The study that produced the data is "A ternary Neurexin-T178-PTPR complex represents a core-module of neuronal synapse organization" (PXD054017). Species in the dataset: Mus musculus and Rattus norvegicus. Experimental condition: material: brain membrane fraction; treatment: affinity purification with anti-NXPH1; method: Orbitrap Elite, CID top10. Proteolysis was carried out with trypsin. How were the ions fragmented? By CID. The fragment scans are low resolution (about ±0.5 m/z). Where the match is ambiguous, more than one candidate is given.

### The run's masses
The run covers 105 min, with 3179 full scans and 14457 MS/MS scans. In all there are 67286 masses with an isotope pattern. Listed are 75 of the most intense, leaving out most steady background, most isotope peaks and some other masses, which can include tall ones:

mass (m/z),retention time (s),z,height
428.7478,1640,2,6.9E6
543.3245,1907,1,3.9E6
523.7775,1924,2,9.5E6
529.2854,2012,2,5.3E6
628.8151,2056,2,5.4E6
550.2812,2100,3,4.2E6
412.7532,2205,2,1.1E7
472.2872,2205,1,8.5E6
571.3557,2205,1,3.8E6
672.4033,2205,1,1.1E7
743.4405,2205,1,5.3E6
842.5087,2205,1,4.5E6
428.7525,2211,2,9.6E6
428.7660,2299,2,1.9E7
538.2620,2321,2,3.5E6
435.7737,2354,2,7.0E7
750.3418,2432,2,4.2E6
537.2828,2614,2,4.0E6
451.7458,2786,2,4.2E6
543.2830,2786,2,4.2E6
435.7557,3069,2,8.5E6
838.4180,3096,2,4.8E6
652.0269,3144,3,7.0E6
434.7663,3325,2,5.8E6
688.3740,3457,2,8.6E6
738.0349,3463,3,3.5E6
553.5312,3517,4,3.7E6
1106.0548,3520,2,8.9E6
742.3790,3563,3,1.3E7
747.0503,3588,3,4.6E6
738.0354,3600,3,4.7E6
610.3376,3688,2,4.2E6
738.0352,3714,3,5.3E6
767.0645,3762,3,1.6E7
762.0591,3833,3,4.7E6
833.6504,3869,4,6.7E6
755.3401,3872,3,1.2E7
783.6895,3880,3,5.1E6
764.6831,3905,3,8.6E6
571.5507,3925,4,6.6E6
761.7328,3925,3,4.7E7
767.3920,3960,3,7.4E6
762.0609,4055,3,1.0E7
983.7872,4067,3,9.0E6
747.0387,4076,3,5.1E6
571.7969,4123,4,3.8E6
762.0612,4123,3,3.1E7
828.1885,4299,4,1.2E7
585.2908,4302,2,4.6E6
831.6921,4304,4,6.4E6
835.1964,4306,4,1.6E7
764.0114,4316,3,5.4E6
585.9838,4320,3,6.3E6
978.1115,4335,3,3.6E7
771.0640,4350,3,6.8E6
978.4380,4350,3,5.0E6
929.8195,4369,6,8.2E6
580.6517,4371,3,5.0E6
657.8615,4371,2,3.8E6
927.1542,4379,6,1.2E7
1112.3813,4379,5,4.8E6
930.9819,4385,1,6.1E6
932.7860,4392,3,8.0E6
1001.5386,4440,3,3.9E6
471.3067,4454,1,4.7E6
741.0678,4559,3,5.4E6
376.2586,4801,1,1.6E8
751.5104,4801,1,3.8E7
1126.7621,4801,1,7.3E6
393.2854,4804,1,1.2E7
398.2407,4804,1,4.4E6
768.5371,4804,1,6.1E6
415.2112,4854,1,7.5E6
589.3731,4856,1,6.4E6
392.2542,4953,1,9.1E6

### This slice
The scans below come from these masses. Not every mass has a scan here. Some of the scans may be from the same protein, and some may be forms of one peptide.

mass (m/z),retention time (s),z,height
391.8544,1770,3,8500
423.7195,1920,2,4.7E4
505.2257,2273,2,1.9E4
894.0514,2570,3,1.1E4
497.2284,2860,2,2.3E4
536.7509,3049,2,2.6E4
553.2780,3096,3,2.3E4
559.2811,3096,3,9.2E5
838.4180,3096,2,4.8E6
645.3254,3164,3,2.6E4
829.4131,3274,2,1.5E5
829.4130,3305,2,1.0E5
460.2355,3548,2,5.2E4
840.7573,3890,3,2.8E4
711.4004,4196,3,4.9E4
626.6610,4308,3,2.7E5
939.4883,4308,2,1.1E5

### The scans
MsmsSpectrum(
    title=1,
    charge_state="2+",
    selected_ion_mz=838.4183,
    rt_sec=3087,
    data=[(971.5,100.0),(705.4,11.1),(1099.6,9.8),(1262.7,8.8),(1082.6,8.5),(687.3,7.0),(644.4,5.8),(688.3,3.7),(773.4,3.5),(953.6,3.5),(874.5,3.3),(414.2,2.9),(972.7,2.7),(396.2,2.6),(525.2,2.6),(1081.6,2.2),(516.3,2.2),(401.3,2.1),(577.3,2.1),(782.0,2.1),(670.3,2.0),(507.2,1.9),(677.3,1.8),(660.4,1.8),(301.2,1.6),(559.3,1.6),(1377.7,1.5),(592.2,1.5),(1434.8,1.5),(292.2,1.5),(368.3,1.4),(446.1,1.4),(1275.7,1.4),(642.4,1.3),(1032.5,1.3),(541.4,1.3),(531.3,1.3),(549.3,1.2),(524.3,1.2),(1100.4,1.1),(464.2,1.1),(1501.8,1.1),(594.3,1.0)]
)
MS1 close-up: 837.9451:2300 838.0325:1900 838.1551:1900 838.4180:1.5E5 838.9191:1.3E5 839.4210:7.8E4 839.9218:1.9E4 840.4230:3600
Annotation: b5-H2O at 396.2, y3 at 401.3, b5 at 414.2, y4 at 516.3, b6-H2O at 559.3, b6 at 577.3, y5 at 644.4, b7-H2O at 687.3, b7 at 705.4, y6 at 773.4, y14(2+) at 782.0, y7 at 874.5, y8-H2O at 953.6, y8 at 971.5, y8+i at 972.7, b10 at 1032.5, y9-H2O at 1081.6, y9-NH3 at 1082.6, y9 at 1099.6, y9+i at 1100.4, y10 at 1262.7
Possible peptides: {"IGAGDYQPTEQDILR": "high"}

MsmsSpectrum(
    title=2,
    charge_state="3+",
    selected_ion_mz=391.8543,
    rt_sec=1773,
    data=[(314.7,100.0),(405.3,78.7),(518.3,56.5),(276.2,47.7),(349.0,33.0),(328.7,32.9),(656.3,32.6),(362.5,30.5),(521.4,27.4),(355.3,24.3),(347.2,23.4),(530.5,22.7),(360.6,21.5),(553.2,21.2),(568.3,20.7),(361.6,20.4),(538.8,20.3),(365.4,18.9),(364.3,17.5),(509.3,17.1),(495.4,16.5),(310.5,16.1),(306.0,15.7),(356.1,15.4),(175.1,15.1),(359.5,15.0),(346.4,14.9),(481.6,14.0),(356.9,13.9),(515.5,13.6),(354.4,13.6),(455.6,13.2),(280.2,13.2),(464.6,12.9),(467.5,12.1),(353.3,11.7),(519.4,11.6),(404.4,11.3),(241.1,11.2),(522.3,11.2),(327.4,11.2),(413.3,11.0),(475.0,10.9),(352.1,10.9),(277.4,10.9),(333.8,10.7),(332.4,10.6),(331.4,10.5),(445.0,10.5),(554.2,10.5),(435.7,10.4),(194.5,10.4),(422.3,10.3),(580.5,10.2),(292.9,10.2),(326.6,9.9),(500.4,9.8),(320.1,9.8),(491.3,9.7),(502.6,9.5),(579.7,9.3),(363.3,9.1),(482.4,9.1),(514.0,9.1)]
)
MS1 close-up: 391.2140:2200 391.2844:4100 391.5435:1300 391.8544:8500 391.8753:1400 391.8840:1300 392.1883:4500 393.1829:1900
Annotation: y1 or b3(2+) at 175.1, y2 at 276.2, b5(2+) at 328.7, y3 at 405.3, y6(2+) at 413.3, b8(2+) at 500.4, b4 at 509.3, y4 at 518.3, y4+i at 519.4, y8(2+) at 538.8, b5 at 656.3
Possible peptides: {"PNHC[+57.0215]FIETR": "high"}

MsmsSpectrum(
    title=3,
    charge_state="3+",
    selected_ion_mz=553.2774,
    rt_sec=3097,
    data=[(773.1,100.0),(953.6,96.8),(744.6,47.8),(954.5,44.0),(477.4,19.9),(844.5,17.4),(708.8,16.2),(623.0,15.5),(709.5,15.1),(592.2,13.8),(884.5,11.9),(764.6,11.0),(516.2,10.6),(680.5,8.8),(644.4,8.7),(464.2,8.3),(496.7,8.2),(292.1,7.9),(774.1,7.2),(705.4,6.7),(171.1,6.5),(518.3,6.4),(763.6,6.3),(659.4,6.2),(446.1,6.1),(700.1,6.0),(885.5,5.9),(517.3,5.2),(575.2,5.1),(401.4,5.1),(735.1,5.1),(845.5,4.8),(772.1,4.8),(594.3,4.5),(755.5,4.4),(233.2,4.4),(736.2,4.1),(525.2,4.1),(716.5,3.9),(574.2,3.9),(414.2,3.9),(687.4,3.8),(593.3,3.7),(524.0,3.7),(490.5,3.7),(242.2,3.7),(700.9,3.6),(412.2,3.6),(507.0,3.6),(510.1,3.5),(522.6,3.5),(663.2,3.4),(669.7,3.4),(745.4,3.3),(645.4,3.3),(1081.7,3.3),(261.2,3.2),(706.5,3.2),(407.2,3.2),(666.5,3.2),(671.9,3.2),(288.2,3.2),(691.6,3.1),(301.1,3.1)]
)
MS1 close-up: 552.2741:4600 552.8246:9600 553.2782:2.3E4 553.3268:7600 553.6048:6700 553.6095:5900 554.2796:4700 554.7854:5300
Compared with scan 1, the neutral mass is about 18.01 Da lighter. Recurring here: scan 1's b5, b7, y3, y4 and y5. Moved by the same mass, divided by the ion's charge: scan 1's y6 to 755.5, y8 to 953.6, y9 to 1081.7, y14(2+) to 773.1.
Annotation: b2 at 171.1, b3 at 242.2, y2 at 288.2, y3 at 401.4, b5 at 414.2, y8(2+) at 477.4, y4 at 516.2, y10(2+) at 623.0, y5 at 644.4, y5+i at 645.4, y11(2+) at 680.5, b7 at 705.4, b7+i at 706.5, y12(2+) at 708.8, y13(2+) at 744.6, y6 at 755.5, y14(2+) at 773.1, y8 at 953.6, y8+i at 954.5, y9 at 1081.7
Possible peptides: {"IGAGDYQPTE[-18.0106]QDILR": "medium", "IGAGDYQPT[-18.0106]EQDILR": "very low"}
The site of the modification is ambiguous.

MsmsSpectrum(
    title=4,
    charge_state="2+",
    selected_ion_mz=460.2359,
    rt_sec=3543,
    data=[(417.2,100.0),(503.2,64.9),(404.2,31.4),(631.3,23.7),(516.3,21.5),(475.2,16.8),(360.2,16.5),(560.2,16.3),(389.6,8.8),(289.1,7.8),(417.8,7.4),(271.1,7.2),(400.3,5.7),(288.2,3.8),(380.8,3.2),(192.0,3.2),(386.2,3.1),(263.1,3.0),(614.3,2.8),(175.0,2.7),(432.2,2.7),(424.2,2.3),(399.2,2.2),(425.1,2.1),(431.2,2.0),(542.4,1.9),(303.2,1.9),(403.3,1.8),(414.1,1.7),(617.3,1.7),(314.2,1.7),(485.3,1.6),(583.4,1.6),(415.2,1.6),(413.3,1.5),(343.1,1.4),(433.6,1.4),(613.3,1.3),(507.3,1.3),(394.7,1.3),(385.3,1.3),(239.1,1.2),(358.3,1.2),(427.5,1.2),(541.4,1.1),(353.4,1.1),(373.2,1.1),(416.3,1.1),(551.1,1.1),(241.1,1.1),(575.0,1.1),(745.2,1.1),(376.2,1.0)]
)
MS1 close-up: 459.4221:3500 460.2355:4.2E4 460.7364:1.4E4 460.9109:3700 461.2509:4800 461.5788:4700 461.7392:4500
Annotation: y1 at 175.0, b2-H2O at 271.1, b2 at 289.1, y3 at 360.2, b3-H2O at 386.2, y7(2+) at 389.6, y4-H2O at 399.2, y4-NH3 at 400.3, b3 at 404.2, y4 at 417.2, a4 at 475.2, b4 at 503.2, y5 at 516.3, b5 at 560.2, y6-NH3 at 614.3, y6 at 631.3
Possible peptides: {"[+27.9949]-LFDVGGQR": "fairly high"}

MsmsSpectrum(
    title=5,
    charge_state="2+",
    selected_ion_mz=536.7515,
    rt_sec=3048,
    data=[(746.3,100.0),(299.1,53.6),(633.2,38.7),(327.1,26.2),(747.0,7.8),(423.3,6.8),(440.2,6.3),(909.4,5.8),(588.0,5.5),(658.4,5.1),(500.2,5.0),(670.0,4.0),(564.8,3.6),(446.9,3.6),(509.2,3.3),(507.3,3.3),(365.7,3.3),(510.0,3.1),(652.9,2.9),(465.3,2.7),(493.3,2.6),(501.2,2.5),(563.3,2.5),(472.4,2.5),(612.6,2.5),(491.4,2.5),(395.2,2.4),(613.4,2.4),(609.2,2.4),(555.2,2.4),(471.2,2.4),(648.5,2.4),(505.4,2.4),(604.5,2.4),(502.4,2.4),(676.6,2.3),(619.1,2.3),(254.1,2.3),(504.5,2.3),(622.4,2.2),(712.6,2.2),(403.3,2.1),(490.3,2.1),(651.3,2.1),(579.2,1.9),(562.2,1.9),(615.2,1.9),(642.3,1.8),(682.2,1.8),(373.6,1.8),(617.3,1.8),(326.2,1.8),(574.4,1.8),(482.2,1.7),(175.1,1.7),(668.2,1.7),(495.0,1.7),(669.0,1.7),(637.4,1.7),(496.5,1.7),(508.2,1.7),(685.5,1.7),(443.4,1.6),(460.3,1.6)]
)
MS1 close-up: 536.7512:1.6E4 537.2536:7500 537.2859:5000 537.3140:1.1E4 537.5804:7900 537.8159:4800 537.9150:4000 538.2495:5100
Annotation: y1 at 175.1, a2 at 299.1, b2 at 327.1, y3 at 403.3, b3 at 440.2, y4-H2O at 500.2, b4 at 555.2, y5 at 633.2, y6 at 746.3, y7 at 909.4
Possible peptides: {"YYLDS[+27.9949]LDR": "fairly high"}

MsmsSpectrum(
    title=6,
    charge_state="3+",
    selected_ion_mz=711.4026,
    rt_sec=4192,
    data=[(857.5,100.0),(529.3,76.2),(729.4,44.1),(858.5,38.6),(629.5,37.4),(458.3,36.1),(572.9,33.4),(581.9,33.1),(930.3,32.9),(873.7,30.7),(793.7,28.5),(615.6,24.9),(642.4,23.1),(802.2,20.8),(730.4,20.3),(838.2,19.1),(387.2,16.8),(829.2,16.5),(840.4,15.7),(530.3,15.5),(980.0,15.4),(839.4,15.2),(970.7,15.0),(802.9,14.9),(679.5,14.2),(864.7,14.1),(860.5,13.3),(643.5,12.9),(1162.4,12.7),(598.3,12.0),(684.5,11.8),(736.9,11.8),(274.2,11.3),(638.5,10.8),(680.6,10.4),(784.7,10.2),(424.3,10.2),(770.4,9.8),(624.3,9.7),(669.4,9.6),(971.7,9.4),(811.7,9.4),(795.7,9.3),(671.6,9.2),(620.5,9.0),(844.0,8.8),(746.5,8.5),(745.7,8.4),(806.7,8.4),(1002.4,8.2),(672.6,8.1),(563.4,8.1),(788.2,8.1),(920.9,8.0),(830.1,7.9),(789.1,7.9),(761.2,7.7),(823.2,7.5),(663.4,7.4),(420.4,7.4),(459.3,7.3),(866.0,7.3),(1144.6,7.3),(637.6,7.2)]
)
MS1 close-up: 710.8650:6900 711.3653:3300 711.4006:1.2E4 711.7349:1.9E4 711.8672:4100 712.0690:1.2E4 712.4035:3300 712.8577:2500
Annotation: y2 at 274.2, y3 at 387.2, y4 at 458.3, y4+i at 459.3, y5 at 529.3, y5+i at 530.3, b10-H2O(2+) at 572.9, b10(2+) at 581.9, b5-H2O at 598.3, b11-H2O(2+) at 629.5, b11(2+) at 638.5, y6 at 642.4, y7 at 729.4, y7+i at 730.4, b13-H2O(2+) at 736.9, b15(2+) at 838.2, y8-NH3 at 840.4, y8 at 857.5, y8+i at 858.5, b7-H2O at 860.5, b16(2+) at 873.7, b17(2+) at 930.3, b18-H2O(2+) or y9 at 970.7, b18(2+) at 980.0, y18(2+) at 1002.4, b10-H2O at 1144.6, b10 at 1162.4
Possible peptides: {"QYKPVVYS[-18.0106]NTIQSLAAIVR": "very low", "QYKPVVYSNT[-18.0106]IQSLAAIVR": "very low"}
The site of the modification is ambiguous.

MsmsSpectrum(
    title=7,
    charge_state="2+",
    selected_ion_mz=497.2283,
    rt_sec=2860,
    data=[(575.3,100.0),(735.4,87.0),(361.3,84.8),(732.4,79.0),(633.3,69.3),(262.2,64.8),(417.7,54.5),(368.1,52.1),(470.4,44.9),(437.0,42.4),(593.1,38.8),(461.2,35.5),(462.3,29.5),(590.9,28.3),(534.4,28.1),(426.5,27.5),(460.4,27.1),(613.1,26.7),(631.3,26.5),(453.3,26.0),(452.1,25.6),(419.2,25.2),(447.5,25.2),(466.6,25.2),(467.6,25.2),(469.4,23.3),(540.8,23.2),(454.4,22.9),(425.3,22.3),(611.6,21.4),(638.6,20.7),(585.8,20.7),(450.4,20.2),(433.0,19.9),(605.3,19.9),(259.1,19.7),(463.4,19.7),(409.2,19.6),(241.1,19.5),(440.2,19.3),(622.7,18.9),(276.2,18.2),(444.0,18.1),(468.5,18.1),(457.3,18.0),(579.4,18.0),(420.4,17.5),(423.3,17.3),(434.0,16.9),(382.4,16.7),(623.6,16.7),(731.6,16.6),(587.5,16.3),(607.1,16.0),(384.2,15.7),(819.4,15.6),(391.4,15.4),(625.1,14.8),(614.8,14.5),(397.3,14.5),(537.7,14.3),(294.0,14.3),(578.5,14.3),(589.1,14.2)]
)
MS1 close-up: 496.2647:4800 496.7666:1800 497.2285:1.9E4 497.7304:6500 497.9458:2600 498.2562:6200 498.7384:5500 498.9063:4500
Annotation: b2-H2O at 241.1, b2 at 259.1, y2 at 262.2, y3 at 361.3, y6(2+) at 368.1, y7(2+) at 417.7, b3 at 419.2, y4 at 460.4, y5 at 575.3, b5 at 633.3, b6 at 732.4, y6 at 735.4, b7 at 819.4
Possible peptides: {"[+27.9949]-MVC[+57.0215]DVVSR": "fairly high"}

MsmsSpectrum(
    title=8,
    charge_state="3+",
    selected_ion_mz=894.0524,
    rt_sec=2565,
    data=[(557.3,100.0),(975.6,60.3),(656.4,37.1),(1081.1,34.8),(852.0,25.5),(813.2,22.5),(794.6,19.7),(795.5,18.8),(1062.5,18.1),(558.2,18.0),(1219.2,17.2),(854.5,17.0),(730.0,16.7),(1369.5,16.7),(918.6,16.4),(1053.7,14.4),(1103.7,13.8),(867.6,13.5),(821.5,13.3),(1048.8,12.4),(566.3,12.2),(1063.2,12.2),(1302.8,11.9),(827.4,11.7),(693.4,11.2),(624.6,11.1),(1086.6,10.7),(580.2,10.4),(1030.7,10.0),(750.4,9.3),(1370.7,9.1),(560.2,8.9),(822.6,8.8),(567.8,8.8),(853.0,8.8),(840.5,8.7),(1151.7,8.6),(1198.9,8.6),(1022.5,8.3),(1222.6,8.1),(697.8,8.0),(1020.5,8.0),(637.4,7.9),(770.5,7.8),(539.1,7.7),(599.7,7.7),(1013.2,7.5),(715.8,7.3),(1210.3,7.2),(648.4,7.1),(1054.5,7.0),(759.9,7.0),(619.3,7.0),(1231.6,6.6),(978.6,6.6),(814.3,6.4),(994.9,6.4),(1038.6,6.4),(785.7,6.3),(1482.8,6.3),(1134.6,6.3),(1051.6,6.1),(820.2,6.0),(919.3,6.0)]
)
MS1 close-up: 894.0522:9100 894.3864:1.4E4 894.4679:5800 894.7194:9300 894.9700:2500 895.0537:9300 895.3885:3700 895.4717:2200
Annotation: y5 at 557.3, y5+i at 558.2, b10(2+) at 599.7, y6 or b11(2+) at 656.4, b6 at 693.4, b12(2+) at 730.0, y7 at 770.5, b13(2+) at 794.6, b21(3+) at 813.2, b7 at 821.5, b7+i at 822.6, y8 at 827.4, b14(2+) at 852.0, y9 at 978.6, b9 at 1051.6, b18-H2O(2+) at 1053.7, b18(2+) at 1062.5, b21(2+) at 1219.2, y11 at 1222.6, y12 at 1369.5, y12+i at 1370.7
Possible peptides: {"YKDSAQKDDM[+15.9949]IFEDC[+47.9847]GNVPSEPK": "fairly high"}

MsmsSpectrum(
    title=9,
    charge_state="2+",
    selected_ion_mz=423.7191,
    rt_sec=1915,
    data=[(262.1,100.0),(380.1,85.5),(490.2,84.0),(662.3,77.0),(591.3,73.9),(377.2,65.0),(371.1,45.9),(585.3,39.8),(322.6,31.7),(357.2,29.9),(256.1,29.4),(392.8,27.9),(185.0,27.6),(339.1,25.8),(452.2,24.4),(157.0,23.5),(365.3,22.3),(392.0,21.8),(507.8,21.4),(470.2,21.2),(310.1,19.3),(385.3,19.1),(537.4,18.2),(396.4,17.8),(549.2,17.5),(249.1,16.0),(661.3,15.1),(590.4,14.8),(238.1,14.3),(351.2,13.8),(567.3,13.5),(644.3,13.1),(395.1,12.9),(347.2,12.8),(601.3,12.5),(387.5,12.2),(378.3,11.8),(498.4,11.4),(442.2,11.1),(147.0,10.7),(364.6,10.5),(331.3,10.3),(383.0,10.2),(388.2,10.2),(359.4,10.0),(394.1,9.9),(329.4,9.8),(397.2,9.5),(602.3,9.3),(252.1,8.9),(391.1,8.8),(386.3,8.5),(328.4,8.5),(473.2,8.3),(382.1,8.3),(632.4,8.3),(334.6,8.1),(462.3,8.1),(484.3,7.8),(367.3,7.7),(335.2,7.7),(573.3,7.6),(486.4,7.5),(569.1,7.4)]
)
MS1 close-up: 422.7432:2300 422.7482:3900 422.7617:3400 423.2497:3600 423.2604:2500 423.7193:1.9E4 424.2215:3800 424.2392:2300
Annotation: y1-H2O at 157.0, y2 at 262.1, b3-H2O at 339.1, b3 at 357.2, y3 at 377.2, y3+i at 378.3, b4-H2O at 452.2, b4 at 470.2, y4-NH3 at 473.2, y4 at 490.2, b5 at 585.3
Possible peptides: {"QLDLS[+27.9949]SR": "medium"}

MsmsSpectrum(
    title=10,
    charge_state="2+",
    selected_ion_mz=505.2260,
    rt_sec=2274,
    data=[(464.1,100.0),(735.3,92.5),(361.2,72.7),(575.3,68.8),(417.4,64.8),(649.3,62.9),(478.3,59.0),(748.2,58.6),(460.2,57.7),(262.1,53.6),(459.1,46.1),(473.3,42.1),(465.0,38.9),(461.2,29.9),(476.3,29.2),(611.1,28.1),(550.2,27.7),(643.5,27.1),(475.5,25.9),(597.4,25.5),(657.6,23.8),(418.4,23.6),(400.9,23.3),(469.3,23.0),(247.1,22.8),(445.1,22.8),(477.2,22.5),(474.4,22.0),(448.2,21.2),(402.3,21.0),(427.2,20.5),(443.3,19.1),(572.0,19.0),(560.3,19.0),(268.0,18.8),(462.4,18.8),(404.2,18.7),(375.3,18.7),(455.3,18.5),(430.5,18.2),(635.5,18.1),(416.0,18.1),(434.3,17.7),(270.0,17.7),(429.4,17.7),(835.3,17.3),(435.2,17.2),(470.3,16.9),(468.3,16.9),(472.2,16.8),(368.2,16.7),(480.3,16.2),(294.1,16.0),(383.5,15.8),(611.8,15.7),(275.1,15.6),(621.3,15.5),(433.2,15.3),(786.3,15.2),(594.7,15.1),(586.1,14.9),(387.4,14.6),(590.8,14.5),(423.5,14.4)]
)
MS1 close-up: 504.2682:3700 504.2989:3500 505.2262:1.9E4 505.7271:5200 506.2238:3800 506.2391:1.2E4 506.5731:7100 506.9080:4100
Relative to scan 7, the neutral mass is about 16.00 Da heavier. The peaks in common include scan 7's y2, y3, y4, y5 and y6. Shifted by that mass: that scan's b2 to 275.1, b5 to 649.3, b6 to 748.2, b7 to 835.3.
Annotation: a2 at 247.1, y2 at 262.1, b2 at 275.1, y3 at 361.2, y4 at 460.2, b4 at 550.2, y5 at 575.3, b5 at 649.3, y6 at 735.3, b6 at 748.2, b7 at 835.3
Possible peptides: {"[+27.9949]-M[+15.9949]VC[+57.0215]DVVSR": "fairly high"}

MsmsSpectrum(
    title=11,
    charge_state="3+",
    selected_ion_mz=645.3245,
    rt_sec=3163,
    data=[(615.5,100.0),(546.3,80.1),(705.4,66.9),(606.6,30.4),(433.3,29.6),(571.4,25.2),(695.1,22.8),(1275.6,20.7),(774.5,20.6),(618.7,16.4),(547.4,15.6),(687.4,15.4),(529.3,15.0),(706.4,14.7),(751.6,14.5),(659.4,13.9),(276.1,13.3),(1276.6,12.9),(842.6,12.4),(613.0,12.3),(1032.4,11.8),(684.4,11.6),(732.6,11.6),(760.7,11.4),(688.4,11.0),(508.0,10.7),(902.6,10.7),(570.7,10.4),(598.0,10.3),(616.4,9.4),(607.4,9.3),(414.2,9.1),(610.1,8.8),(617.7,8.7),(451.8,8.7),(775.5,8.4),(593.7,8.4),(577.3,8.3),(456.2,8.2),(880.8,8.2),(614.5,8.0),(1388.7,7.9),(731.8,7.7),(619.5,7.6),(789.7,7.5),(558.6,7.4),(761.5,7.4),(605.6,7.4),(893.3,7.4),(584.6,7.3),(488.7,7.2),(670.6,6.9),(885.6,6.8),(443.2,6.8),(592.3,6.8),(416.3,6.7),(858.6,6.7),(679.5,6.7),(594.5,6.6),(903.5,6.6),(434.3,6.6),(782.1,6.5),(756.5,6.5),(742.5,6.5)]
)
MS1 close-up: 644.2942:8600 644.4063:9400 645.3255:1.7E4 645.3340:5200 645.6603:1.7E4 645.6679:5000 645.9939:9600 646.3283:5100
Against scan 1, this peptide measures about 258.13 Da heavier. The peaks in common include that scan's b5, b6, b7 and b10. Shifted by that mass: scan 1's y3 to 659.4 (y5 here), y4 to 774.5 (y6 here), y5 to 902.6 (y7 here).
Annotation: y2 at 276.1, b5 at 414.2, y3-NH3 at 416.3, y3 at 433.3, y3+i at 434.3, b9-H2O(2+) at 443.2, y7(2+) at 451.8, y4-NH3 at 529.3, y4 at 546.3, y4+i at 547.4, b6 at 577.3, y10-H2O(2+) at 606.6, y10(2+) at 615.5, y5 at 659.4, y11(2+) at 679.5, b7-H2O at 687.4, b13(2+) at 695.1, b7 at 705.4, b7+i at 706.4, b14-H2O(2+) at 742.5, b14(2+) at 751.6, y6-H2O at 756.5, y12(2+) at 760.7, y6 at 774.5, y6+i at 775.5, b16(2+) at 880.8, y7 at 902.6, b9 at 903.5, b10 at 1032.4, b12 at 1275.6, b12+i at 1276.6, b13 at 1388.7
Possible peptides: {"IGAGDYQPTEQDILR[+0.9840]TR": "fairly high"}

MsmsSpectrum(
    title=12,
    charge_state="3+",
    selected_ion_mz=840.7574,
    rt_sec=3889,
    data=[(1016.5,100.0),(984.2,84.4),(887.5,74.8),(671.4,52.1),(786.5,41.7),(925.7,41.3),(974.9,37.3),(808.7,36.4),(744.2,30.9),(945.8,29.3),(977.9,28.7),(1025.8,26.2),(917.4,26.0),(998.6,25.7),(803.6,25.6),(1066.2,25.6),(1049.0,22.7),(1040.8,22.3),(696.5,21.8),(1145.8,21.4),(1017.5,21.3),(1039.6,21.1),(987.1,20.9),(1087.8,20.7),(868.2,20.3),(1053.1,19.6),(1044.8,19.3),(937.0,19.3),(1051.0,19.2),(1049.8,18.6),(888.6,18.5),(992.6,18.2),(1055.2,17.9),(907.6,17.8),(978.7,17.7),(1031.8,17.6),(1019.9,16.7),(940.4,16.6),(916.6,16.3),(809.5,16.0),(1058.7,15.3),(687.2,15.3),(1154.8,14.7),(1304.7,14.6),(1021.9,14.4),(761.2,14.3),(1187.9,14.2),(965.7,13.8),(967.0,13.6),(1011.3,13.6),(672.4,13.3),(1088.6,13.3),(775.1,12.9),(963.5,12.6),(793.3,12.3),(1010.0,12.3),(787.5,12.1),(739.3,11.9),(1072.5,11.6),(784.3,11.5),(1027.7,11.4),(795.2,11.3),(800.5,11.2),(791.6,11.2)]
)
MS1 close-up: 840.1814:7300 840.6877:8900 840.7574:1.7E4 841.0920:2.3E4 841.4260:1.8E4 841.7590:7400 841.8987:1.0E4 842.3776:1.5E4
Annotation: y7 at 671.4, y7+i at 672.4, b12(2+) or b6-H2O at 696.5, b13-H2O(2+) at 744.2, y8 at 786.5, y8+i at 787.5, b14-H2O(2+) at 808.7, b15(2+) at 868.2, y9 at 887.5, y9+i at 888.6, b16(2+) at 925.7, y18(2+) at 984.2, y10 at 1016.5, y10+i at 1017.5, y19(2+) at 1040.8, b19(2+) at 1066.2, y21(2+) at 1154.8, b11 at 1304.7
Possible peptides: {"LVDIIC[+57.0215]DKMSESLETDPAITAAK": "high"}

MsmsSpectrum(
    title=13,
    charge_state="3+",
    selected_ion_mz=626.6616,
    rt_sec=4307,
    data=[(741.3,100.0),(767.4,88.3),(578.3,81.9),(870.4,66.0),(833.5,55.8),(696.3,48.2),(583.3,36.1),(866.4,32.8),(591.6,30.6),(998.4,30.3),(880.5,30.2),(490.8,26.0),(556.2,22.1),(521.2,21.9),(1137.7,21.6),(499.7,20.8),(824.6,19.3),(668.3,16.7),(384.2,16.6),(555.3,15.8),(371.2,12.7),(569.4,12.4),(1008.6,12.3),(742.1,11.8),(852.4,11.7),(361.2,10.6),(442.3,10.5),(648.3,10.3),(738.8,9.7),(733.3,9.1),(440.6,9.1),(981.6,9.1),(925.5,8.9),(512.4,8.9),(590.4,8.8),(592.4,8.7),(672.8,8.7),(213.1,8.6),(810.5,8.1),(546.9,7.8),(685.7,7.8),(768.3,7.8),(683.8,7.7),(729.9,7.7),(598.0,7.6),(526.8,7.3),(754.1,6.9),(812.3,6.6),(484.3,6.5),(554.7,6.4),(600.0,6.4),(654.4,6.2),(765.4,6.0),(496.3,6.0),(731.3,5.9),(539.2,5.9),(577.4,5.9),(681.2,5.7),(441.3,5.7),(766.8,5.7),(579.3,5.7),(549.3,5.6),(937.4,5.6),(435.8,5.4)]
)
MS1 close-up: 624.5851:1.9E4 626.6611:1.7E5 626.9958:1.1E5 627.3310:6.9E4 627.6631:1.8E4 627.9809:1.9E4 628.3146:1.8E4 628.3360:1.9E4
Annotation: b2 at 213.1, y3 at 361.2, y6(2+) at 371.2, b8(2+) at 384.2, y7(2+) at 435.8, b9(2+) at 440.6, b4 at 441.3, a5 at 484.3, y8-H2O(2+) at 490.8, y8(2+) at 499.7, b5 at 512.4, y4 at 521.2, a6 at 555.3, y9(2+) at 556.2, b11(2+) at 569.4, y5 at 578.3, y5+i at 579.3, b6 at 583.3, y10(2+) at 591.6, y11(2+) at 648.3, y12(2+) at 683.8, b7 at 696.3, y6 at 741.3, y6+i at 742.1, b8 at 767.4, b8+i at 768.3, y15-H2O(2+) at 824.6, y15(2+) at 833.5, y7-H2O at 852.4, b16(2+) at 866.4, y7 at 870.4, b9 at 880.5, y8 at 998.4, b10 at 1008.6, b11 at 1137.7
Possible peptides: {"LVLDAALALQEYGC[+57.0215]DVK": "high"}

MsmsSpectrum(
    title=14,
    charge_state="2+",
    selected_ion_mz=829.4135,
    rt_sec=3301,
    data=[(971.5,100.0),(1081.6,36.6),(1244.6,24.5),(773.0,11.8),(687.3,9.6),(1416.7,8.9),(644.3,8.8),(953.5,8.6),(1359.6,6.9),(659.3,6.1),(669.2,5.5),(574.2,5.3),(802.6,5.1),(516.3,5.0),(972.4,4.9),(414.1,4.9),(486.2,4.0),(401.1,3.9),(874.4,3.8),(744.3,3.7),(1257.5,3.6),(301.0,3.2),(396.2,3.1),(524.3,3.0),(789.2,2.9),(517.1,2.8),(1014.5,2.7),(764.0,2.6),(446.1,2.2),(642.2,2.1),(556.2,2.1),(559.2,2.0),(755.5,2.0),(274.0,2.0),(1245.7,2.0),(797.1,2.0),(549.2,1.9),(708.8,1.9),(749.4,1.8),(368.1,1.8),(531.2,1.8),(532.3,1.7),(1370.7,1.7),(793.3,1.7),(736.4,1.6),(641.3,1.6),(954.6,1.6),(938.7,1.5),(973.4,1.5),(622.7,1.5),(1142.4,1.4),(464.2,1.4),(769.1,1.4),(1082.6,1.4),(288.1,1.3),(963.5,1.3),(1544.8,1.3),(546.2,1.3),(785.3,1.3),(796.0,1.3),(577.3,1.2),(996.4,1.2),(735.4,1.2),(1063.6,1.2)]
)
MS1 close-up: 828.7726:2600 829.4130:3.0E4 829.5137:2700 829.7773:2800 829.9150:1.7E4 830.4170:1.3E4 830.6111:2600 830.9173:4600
Annotation: none made
Possible peptides: no reliable match

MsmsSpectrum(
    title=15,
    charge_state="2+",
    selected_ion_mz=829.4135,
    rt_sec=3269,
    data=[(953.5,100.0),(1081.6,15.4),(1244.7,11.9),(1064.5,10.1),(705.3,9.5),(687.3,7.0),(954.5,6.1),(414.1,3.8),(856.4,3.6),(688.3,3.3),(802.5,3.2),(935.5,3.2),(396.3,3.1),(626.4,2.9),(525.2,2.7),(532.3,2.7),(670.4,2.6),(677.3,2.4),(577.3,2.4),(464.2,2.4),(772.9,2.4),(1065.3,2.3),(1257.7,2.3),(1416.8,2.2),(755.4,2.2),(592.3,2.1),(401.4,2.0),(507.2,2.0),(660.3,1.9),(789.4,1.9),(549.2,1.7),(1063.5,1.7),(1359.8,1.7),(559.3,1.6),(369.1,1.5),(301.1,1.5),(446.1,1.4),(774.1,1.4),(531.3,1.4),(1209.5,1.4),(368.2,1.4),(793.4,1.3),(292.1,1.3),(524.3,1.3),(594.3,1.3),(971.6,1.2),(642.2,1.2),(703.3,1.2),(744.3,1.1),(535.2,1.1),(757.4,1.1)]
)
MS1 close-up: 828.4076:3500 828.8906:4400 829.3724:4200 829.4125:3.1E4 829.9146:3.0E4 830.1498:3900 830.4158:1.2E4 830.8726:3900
Relative to scan 1, this peptide measures about 18.01 Da lighter. Recurring here: that scan's b5, b6, b7 and y3. Moved by the same mass: that scan's y5 to 626.4, y6 to 755.4, y7 to 856.4, y8 to 953.5, y9 to 1081.6.
Annotation: b5-H2O at 396.3, y3 at 401.4, b5 at 414.1, b6 at 577.3, y5 at 626.4, a7 at 677.3, b7-H2O at 687.3, b7 at 705.3, y6 at 755.4, y14(2+) at 772.9, b8 at 802.5, y7 at 856.4, y8-H2O at 935.5, y8 at 953.5, y8+i at 954.5, y9-NH3 at 1064.5, y9 at 1081.6, y10 at 1244.7, b12 at 1257.7, y12 at 1416.8
Possible peptides: {"IGAGDYQPTEQD[-18.0106]ILR": "low", "IGAGDYQPTE[-18.0106]QDILR": "very low"}
The site of the modification is ambiguous.

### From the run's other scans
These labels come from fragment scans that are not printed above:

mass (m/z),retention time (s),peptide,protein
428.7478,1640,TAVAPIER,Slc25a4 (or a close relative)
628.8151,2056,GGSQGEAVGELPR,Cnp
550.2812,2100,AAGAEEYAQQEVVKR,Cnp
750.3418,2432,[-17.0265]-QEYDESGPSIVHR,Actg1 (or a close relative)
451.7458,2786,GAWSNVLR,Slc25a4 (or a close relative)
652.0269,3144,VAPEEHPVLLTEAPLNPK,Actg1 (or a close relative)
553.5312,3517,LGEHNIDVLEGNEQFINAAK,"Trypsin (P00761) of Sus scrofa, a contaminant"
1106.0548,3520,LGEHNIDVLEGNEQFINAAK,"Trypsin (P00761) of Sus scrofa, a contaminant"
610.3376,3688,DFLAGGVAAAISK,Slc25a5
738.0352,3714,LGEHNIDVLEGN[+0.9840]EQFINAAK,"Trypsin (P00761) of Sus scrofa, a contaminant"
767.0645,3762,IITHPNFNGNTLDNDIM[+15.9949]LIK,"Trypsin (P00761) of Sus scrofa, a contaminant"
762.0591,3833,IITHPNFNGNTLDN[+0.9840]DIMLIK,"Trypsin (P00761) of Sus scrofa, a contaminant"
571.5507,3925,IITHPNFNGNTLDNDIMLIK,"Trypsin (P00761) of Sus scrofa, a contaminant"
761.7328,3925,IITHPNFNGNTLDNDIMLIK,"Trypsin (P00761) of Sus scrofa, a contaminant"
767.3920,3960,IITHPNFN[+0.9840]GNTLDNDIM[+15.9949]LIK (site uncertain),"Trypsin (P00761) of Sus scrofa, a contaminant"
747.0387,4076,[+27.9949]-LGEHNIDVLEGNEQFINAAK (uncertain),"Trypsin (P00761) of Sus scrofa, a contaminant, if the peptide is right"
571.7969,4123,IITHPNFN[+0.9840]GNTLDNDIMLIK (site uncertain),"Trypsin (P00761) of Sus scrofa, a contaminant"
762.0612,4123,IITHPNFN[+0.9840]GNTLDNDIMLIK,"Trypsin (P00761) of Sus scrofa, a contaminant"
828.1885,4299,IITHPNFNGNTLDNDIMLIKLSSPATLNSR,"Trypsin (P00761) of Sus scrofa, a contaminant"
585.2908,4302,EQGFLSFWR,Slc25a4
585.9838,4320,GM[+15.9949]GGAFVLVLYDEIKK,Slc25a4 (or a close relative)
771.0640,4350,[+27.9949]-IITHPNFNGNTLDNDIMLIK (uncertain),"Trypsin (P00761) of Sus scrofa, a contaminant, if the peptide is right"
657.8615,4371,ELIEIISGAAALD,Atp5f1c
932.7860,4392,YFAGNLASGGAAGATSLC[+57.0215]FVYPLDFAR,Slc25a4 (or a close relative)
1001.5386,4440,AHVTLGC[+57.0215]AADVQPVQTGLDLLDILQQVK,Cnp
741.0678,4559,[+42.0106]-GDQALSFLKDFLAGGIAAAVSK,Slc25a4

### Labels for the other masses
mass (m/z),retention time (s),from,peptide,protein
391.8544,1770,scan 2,PNHC[+57.0215]FIETR,Alg2
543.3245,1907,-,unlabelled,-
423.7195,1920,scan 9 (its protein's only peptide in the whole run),QLDLS[+27.9949]SR (uncertain),"Fbxl17 (or a close relative), if the peptide is right (rests on one peptide)"
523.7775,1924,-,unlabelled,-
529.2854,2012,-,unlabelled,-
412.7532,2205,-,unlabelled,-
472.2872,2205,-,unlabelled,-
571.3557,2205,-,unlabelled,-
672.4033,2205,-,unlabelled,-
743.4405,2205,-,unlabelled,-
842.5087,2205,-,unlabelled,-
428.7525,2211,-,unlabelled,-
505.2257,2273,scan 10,[+27.9949]-M[+15.9949]VC[+57.0215]DVVSR,Gnao1
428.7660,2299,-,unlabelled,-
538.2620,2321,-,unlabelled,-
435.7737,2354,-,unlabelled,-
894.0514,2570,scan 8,YKDSAQKDDM[+15.9949]IFEDC[+47.9847]GNVPSEPK,Atp1b1
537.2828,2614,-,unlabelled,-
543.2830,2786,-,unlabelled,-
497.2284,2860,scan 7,[+27.9949]-MVC[+57.0215]DVVSR,Gnao1
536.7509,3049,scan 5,YYLDS[+27.9949]LDR,Gnao1
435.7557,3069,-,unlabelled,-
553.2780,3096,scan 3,IGAGDYQPTE[-18.0106]QDILR (site uncertain),Gnao1
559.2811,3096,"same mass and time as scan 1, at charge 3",IGAGDYQPTEQDILR,Gnao1
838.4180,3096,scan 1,IGAGDYQPTEQDILR,Gnao1
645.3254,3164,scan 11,IGAGDYQPTEQDILR[+0.9840]TR,Gnao1
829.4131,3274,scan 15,IGAGDYQPTEQD[-18.0106]ILR (site uncertain),Gnao1
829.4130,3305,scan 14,unlabelled,-
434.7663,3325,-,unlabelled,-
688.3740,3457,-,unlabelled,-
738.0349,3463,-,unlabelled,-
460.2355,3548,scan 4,[+27.9949]-LFDVGGQR,Gnao1
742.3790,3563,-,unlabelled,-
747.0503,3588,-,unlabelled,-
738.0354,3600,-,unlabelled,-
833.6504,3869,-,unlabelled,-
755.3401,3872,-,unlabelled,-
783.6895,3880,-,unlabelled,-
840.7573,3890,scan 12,LVDIIC[+57.0215]DKMSESLETDPAITAAK,Rab3c
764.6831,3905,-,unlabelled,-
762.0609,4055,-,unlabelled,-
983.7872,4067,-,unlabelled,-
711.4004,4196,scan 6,QYKPVVYS[-18.0106]NTIQSLAAIVR (only a guess),"Gnao1, if the peptide is right"
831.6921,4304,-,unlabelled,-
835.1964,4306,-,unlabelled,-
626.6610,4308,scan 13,LVLDAALALQEYGC[+57.0215]DVK,Alg2
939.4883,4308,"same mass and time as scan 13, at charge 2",LVLDAALALQEYGC[+57.0215]DVK,Alg2
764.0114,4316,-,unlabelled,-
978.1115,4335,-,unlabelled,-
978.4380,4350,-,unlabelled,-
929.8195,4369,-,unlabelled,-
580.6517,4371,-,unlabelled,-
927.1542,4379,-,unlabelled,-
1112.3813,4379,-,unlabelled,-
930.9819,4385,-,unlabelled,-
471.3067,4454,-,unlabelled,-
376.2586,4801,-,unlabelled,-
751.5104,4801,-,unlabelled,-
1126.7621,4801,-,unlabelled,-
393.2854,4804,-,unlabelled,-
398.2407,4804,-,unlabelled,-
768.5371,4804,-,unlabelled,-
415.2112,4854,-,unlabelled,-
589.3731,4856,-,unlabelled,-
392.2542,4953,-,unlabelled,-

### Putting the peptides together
- Scans 1, 3, 4, 5, 7, 10, 11 and 15: 5 peptides of Guanine nucleotide-binding protein G(o) subunit alpha (Gnao1, P18872). These scans cover residues 106-113, 155-179 and 199-206 of its 354 residues. Scan 6 may belong here too.
- Scans 2 and 13: 2 peptides of Alpha-1,3/1,6-mannosyltransferase ALG2 (Alg2, Q9DBE8). These scans cover residues 32-48 and 56-64 of its 415 residues.